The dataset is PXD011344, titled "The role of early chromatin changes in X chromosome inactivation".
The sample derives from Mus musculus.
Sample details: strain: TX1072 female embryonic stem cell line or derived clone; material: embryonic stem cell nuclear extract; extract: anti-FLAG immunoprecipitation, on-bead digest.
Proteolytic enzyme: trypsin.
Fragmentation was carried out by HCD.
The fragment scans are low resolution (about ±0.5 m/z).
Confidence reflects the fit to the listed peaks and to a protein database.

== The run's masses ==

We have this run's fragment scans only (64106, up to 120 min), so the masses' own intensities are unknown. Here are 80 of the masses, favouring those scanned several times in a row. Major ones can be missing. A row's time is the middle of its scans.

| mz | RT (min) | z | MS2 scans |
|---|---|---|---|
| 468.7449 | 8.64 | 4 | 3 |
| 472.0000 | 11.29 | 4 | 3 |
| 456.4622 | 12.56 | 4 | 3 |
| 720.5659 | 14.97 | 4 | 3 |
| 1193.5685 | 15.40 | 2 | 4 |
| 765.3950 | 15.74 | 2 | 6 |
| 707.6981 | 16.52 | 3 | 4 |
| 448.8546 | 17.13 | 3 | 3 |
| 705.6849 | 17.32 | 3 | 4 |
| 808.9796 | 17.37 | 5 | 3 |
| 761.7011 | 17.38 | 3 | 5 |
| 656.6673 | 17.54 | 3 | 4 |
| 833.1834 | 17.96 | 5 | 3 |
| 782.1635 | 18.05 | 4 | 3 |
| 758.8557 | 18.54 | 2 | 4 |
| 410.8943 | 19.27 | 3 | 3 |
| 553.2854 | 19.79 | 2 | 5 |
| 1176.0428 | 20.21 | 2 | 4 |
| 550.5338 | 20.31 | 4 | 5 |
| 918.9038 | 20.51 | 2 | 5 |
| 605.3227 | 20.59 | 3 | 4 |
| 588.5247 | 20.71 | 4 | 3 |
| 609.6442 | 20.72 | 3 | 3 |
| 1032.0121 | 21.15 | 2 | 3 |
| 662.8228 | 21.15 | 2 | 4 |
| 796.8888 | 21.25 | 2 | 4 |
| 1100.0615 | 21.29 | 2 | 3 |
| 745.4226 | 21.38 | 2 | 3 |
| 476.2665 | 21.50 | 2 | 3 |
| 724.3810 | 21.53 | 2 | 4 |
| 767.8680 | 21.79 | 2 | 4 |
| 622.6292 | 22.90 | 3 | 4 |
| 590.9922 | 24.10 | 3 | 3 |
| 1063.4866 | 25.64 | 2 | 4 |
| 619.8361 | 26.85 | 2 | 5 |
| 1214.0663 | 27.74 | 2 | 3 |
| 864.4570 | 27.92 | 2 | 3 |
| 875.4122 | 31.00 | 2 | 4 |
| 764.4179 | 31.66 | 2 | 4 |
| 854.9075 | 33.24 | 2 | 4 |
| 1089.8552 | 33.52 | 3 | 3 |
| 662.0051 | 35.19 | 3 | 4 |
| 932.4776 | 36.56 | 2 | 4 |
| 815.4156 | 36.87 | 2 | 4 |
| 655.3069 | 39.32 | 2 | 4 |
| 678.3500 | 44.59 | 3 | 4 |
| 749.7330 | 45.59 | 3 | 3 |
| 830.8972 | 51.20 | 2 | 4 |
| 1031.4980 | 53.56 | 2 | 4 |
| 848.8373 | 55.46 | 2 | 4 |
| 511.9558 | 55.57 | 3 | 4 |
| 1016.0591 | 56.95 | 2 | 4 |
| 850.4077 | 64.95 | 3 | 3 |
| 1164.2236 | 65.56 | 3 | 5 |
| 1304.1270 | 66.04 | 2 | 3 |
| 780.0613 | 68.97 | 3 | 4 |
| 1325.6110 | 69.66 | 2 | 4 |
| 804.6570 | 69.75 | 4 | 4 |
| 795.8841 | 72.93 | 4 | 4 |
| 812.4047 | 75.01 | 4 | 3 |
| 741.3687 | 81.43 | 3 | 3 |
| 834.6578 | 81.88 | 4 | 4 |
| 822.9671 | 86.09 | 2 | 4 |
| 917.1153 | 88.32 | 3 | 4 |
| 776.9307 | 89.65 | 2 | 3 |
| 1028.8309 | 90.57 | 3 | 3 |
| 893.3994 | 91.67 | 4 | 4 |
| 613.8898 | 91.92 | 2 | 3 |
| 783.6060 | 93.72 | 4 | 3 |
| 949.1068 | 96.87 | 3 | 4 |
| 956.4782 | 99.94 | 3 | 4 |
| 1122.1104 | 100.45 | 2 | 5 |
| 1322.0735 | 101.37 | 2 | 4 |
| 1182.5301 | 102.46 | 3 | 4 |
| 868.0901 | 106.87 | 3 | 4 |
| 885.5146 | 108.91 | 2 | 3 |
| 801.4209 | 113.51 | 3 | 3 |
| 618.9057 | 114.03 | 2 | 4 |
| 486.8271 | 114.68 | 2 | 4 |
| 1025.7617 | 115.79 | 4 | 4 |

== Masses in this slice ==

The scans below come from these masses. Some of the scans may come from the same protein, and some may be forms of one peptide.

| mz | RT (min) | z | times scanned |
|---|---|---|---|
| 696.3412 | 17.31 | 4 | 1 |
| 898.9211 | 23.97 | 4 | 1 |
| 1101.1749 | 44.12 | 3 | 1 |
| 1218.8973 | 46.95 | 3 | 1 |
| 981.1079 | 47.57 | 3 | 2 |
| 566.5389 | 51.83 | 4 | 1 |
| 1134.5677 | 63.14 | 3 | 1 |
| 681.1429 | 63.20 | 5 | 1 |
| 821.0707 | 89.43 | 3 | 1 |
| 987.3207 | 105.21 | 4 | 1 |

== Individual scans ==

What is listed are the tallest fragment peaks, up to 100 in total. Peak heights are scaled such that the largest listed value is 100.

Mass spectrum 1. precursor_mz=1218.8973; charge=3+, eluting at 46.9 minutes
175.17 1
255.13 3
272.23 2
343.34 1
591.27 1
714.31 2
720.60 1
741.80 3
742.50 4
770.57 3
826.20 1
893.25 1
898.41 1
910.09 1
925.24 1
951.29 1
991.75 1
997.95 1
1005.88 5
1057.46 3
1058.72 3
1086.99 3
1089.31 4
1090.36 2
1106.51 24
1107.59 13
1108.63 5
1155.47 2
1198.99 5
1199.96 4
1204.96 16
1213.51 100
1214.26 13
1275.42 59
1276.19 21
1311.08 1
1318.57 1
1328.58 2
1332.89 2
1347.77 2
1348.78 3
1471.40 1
Fragment assignments:
ion	m/z
y23++	1275.42
b11	1106.51
b14++	741.80
b20++	1058.72
y2-NH3	255.13
b11 iso1	1107.59
Candidates, best first:
1. GPANGFR[+14.0157]GGYDGYRPSFSNTPNSGYSQSQFTAPR	unlikely, 35%
Source protein: Caprin-1 (Caprin1, Q60865), if the peptide is right

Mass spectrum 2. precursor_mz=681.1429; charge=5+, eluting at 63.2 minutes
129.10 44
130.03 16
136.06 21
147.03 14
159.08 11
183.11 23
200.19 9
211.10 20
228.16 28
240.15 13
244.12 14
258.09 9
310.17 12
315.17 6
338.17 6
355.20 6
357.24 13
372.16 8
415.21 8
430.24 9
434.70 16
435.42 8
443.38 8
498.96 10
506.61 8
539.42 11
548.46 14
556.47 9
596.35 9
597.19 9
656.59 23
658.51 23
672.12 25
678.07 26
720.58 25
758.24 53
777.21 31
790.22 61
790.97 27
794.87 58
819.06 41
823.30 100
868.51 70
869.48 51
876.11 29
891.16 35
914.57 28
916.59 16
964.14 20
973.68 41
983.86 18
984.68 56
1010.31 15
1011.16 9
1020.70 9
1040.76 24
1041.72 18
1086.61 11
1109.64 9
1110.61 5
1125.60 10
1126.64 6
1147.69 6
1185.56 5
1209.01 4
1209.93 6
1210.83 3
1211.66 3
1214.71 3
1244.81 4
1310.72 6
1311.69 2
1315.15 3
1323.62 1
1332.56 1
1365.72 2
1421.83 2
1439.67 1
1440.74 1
Fragment assignments:
ion	m/z
y1	147.03
y2	310.17
y6	672.12
y8	868.51
y8++	434.70
y9++	498.96
y10	1125.60
y12	1310.72
y13	1439.67
y13++	720.58
y16++	891.16
y17++	983.86
y18++	1040.76
y21++	1209.01
y22++	1244.81
y23+++	876.11
b2	228.16
b3	357.24
b7	914.57
b10	1185.56
y1-H2O	129.10
b2-NH3	211.10
b15-H2O++	916.59
a2	200.19
y14++ or b6	777.21
immonium Y	136.06
immonium W	159.08
y10 iso1	1126.64
y12 iso1	1311.69
y13 iso1	1440.74
Candidates, best first:
1. LNEQYEHASIHLWDLLEGKEKPVCGTTYK	confident, 99%
Source protein: Caprin-1 (Caprin1, Q60865)

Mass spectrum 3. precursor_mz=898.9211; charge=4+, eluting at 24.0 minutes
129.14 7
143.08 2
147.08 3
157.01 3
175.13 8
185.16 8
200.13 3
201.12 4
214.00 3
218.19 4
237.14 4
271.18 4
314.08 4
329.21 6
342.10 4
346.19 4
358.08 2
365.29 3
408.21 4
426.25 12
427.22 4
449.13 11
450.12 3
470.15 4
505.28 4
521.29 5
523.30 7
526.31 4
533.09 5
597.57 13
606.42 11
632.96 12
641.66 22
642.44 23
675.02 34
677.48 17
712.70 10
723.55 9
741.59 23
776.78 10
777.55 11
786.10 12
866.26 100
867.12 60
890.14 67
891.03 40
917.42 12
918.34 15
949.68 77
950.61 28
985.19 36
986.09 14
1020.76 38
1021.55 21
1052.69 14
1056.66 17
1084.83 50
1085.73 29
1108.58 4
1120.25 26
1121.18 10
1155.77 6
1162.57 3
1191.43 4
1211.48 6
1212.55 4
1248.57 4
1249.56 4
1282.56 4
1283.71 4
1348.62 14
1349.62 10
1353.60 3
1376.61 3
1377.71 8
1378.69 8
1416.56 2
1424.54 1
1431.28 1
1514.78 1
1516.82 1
Fragment assignments:
ion	m/z
y3	365.29
y10++	526.31
y11	1108.58
y14	1377.71
y15	1514.78
y19++	949.68
y20++	985.19
y21++	1020.76
y23++	1084.83
y24++	1120.25
y25++	1155.77
b2	175.13
b4	329.21
b5	426.25
b6	523.30
b14	1211.48
b14++	606.42
b15	1282.56
b16	1353.60
b16++	677.48
b17	1424.54
y1-H2O	129.14
b2-H2O	157.01
b5-H2O	408.21
b6-H2O	505.28
b33-H2O++	1376.61
y23+++ or y6	723.55
b5 iso1	427.22
b14 iso1	1212.55
y14 iso1	1378.69
Candidates, best first:
1. SSGPPPPSGSSGSEAAAGAAAPASQHPATGTGAVQTEAM[+15.9949]K with an M+1 precursor	likely, 80%
2. SSGPPPPSGSSGSEAAAGAAAPASQ[+0.9840]HPATGTGAVQTEAM[+15.9949]K	unlikely, 5%
Deamidation and a 13C precursor both add about 1 Da.
Source protein: Caprin-1 (Caprin1, Q60865)

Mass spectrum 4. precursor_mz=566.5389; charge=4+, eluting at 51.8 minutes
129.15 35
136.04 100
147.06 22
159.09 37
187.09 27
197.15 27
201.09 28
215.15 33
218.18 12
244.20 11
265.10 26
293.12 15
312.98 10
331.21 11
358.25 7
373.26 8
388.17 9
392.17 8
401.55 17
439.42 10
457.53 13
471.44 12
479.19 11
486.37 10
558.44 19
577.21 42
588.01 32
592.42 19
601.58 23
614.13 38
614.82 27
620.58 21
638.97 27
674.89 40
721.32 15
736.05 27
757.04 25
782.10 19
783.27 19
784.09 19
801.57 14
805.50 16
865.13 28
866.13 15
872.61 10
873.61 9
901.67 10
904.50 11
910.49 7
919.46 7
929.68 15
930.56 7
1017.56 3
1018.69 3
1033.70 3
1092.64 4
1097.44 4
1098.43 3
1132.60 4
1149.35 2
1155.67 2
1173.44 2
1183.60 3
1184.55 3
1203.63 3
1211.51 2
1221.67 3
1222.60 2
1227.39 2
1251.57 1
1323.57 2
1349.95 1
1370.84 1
Fragment assignments:
ion	m/z
y1	147.06
y2	218.18
y3	331.21
y5	558.44
y7	801.57
y8	872.61
y10	1092.64
y11	1221.67
y15++	865.13
y16++	929.68
b10++	614.82
b15++	910.49
y1-H2O	129.15
y2-NH3	201.09
y9-H2O	1017.56
y9-NH3	1018.69
y11-H2O	1203.63
b3-H2O	388.17
b15-H2O++	901.67
a2	215.15
y7++ or b6++	401.55
y15+++ or b9-H2O++	577.21
immonium Y	136.04
y11 iso1	1222.60
Candidates, best first:
1. ELYEYCIKEGYADKNLIAK	confident, 99%
Source protein: Protein BUD31 homolog (Bud31, Q6PGH1)

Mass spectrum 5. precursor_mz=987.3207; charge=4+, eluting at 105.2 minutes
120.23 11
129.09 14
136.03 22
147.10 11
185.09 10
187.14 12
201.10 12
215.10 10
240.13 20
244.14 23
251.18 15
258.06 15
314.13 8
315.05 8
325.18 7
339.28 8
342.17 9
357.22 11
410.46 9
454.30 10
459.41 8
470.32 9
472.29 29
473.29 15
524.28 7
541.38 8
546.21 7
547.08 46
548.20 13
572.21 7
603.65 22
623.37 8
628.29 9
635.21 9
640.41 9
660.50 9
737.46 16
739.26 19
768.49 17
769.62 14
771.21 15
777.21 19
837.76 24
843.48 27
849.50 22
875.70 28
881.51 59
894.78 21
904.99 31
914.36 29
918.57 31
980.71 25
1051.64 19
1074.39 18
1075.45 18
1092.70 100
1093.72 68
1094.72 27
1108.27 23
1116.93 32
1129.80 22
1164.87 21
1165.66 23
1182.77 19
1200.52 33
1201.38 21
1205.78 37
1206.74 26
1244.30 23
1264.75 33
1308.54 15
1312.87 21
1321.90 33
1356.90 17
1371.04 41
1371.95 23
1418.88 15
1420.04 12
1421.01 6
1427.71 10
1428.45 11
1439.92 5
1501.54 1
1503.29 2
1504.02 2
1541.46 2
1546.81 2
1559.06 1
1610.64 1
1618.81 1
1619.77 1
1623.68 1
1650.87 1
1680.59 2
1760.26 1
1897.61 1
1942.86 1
Fragment assignments:
ion	m/z
y1	147.10
y2	244.14
y3	357.22
y4	470.32
y6	640.41
y7	768.49
y8	881.51
y10	1092.70
y10++	547.08
y11	1205.78
y11++	603.65
y14	1418.88
b2	251.18
b11++	660.50
b13	1546.81
b15++	894.78
b20++	1108.27
b20+++	739.26
b21++	1164.87
b23++	1264.75
b25++	1321.90
b26++	1371.04
b27++	1427.71
y1-H2O	129.09
y3-H2O	339.28
y6-NH3	623.37
b5-NH3	546.21
b25-H2O++	1312.87
b32-H2O++	1680.59
a8	918.57
b22++ or y24++	1200.52
y10 iso1	1093.72
y11 iso1	1206.74
y14 iso1	1420.04
Candidates, best first:
1. HLQLAIRNDEELNKLLGGVTIAQ[+0.9840]GGVLPNIQAVLLPK	likely, 65%
2. HLQLAIRNDEELNKLLGGVTIAQGGVLPNIQAVLLPK with an M+1 precursor	unlikely, 15%
3. HLQLAIRNDEELN[+0.9840]KLLGGVTIAQGGVLPNIQAVLLPK	unlikely, 5%
Source protein: Histone H2AX (H2ax, P27661)

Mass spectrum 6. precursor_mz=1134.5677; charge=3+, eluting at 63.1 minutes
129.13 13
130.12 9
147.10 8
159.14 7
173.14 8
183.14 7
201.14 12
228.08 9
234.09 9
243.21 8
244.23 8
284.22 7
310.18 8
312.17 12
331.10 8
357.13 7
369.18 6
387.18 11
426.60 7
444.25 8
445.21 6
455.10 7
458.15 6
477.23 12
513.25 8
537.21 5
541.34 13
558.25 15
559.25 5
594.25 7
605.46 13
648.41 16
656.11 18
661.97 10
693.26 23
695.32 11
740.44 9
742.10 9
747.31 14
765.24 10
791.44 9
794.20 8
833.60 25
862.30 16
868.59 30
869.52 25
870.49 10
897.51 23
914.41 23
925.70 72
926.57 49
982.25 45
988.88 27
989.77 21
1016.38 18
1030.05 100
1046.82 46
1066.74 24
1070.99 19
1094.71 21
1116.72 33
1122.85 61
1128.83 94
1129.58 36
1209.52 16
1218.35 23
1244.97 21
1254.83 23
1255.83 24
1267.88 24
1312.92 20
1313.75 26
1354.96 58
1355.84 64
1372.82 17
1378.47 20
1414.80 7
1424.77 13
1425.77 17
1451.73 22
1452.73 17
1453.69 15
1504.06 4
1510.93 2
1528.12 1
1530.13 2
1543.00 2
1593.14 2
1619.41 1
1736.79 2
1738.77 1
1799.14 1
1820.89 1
The same neutral mass as scan 2, in a different charge state and at about the same time. Shared peaks include scan 2's b2, b3, b7, y1, y2, y8 and y22++.
Fragment assignments:
ion	m/z
y1	147.10
y2	310.18
y8	868.59
y12++	656.11
y15++	833.60
y21++	1209.52
y22++	1244.97
b2	228.08
b3	357.13
b4++	243.21
b5	648.41
b7	914.41
b9++	537.21
b11++	661.97
b14	1736.79
b15++	925.70
b16++	982.25
b17++	1046.82
b21++	1267.88
y1-H2O	129.13
b7-NH3	897.51
p-H2O+++	1128.83
immonium W	159.14
Candidates, best first:
1. LNEQYEHASIHLWDLLEGKEKPVCGTTYK	confident, 98%
Source protein: Caprin-1 (Caprin1, Q60865)

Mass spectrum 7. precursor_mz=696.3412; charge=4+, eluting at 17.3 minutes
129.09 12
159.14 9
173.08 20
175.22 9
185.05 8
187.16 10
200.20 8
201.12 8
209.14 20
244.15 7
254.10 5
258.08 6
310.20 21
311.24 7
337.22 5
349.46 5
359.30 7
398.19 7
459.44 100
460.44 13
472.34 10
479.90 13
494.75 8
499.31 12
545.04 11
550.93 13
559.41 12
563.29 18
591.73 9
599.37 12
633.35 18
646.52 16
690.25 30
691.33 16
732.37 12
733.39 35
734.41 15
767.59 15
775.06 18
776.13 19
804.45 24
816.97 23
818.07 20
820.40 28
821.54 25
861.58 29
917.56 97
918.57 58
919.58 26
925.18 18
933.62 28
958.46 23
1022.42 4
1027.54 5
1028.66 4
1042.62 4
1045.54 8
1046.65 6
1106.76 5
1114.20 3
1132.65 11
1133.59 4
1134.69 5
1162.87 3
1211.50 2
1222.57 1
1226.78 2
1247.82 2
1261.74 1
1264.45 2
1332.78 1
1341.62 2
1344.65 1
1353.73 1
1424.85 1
Fragment assignments:
ion	m/z
y1	175.22
y3	359.30
y4	472.34
y5	559.41
y6	646.52
y7	733.39
y9	917.56
y9++	459.44
y10++	494.75
y11	1045.54
y12	1132.65
b2	209.14
b3	310.20
b6++	337.22
b19++	933.62
y11-H2O	1027.54
b15-H2O++	767.59
b16-H2O++	816.97
b7 or y8	820.40
y7 iso1	734.41
y9 iso1	918.57
y12 iso1	1133.59
Candidates, best first:
1. AHTPEHFSGKEDGASVSGAPSSSSLLAR	confident, 99%
Source protein: DNA excision repair protein ERCC-6 (Ercc6, F8VPZ5)

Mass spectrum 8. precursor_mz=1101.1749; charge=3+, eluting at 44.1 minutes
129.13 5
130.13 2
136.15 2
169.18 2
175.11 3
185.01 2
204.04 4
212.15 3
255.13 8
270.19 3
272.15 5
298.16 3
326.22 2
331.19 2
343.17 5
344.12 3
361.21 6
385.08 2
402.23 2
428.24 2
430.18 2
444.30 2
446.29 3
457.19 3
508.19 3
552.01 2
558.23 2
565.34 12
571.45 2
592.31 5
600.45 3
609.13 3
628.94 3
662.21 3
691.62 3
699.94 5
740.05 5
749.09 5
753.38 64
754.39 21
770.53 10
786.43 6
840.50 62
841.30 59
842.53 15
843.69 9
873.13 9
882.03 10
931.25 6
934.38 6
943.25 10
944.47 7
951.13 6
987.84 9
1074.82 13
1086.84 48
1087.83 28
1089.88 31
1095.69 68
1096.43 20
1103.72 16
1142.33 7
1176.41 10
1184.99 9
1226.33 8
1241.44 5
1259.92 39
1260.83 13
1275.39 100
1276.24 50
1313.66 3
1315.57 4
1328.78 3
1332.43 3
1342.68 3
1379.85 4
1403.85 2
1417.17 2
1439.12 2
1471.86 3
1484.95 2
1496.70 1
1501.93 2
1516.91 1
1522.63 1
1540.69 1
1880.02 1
Fragment assignments:
ion	m/z
y1	175.11
y2	272.15
y4	444.30
y8	934.38
y11	1241.44
y12	1328.78
y14++	770.53
y20++	1086.84
y23++	1275.39
y25+++	943.25
b3	361.21
b7	753.38
b10++	565.34
b12	1313.66
b16++	882.03
b18++	987.84
b22++	1184.99
y2-NH3	255.13
y3-NH3	326.22
b5-H2O	457.19
b16-H2O++	873.13
immonium Y	136.15
b7 iso1	754.39
Candidates, best first:
1. GFRGGYDGYRPSFSNTPNSGYSQSQFTAPR	confident, 99%
Source protein: Caprin-1 (Caprin1, Q60865)

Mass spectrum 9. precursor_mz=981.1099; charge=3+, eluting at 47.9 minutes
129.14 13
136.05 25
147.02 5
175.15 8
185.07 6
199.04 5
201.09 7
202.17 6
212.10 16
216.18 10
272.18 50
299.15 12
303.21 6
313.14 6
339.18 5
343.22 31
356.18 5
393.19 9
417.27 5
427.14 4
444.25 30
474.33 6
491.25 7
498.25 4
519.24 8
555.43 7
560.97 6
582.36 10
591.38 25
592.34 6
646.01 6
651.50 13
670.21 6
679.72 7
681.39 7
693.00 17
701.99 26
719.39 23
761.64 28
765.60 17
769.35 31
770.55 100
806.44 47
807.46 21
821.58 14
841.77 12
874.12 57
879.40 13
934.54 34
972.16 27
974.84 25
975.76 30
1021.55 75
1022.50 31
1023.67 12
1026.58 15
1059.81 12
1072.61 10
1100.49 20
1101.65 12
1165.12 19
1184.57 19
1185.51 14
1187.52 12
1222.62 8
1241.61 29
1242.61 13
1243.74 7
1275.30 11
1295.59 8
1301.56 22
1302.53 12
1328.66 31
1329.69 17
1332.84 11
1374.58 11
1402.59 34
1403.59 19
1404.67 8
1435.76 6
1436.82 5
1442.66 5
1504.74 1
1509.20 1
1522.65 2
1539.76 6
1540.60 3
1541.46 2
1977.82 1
Compared with scan 8, the neutral mass is about 360.19 Da lighter. Recurring here: that scan's y1, y2, y4, y8, y11, y12, y14++ and y23++. Moved by the same mass, divided by the ion's charge: scan 8's b7 to 393.19 (b4 here), b16++ to 701.99 (b13++ here).
Fragment assignments:
ion	m/z
y1	175.15
y2	272.18
y3	343.22
y4	444.25
y5	591.38
y6	719.39
y7	806.44
y8	934.54
y9	1021.55
y10	1184.57
y11	1241.61
y12	1328.66
y14	1539.76
y14++	770.55
y21++	1165.12
y23++	1275.30
y24++	1332.84
b4	393.19
b7	769.35
b10	1100.49
b11	1187.52
b12	1301.56
b12++	651.50
b13	1402.59
b13++	701.99
b17++	879.40
y14-NH3	1522.65
b13-H2O++	693.00
immonium Y	136.05
y5 iso1	592.34
y9 iso1	1022.50
b10 iso1	1101.65
y10 iso1	1185.51
y11 iso1	1242.61
b12 iso1	1302.53
y12 iso1	1329.69
b13 iso1	1403.59
y14 iso1	1540.60
Candidates, best first:
1. GGYDGYRPSFSNTPNSGYSQSQFTAPR	confident, 99%
Source protein: Caprin-1 (Caprin1, Q60865)

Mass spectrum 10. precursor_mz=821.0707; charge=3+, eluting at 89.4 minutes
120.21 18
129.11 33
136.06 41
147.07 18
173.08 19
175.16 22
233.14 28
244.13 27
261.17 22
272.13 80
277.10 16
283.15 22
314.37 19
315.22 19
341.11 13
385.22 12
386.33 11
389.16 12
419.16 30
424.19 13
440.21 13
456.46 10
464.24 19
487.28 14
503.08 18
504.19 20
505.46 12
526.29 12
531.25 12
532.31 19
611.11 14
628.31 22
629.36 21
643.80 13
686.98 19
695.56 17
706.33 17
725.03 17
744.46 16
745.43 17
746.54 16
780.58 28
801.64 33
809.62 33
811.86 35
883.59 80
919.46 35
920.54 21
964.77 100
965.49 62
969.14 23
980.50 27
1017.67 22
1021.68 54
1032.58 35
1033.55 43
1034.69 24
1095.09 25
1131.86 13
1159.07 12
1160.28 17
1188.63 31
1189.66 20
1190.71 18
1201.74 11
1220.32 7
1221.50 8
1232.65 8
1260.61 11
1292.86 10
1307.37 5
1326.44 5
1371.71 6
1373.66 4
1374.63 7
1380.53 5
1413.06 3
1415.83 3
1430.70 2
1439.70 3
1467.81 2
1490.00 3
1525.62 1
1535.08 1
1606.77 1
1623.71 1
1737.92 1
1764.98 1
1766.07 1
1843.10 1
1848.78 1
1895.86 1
Fragment assignments: no assignments
Candidates, best first: unassigned

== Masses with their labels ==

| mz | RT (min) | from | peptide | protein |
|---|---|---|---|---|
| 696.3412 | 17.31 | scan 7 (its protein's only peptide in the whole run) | AHTPEHFSGKEDGASVSGAPSSSSLLAR | Ercc6 (rests on one peptide) |
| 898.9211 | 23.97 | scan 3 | SSGPPPPSGSSGSEAAAGAAAPASQHPATGTGAVQTEAM[+15.9949]K with an M+1 precursor (uncertain) | Caprin1 |
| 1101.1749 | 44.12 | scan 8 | GFRGGYDGYRPSFSNTPNSGYSQSQFTAPR | Caprin1 |
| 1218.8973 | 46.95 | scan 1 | GPANGFR[+14.0157]GGYDGYRPSFSNTPNSGYSQSQFTAPR (only a guess) | Caprin1, if the peptide is right |
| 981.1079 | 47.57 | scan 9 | GGYDGYRPSFSNTPNSGYSQSQFTAPR | Caprin1 |
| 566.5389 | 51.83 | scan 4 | ELYEYCIKEGYADKNLIAK | Bud31 |
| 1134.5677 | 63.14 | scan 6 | LNEQYEHASIHLWDLLEGKEKPVCGTTYK | Caprin1 |
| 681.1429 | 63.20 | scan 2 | LNEQYEHASIHLWDLLEGKEKPVCGTTYK | Caprin1 |
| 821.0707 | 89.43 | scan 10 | unknown | - |
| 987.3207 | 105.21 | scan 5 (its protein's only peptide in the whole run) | HLQLAIRNDEELNKLLGGVTIAQ[+0.9840]GGVLPNIQAVLLPK (modification uncertain) | H2ax (rests on one peptide) |

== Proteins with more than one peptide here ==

- Scans 2, 3, 6, 8 and 9: 4 peptides of Caprin-1 (Caprin1, Q60865). These scans cover residues 14-53, 201-229 and 629-658 of its 707 residues. Scan 1 may belong here too.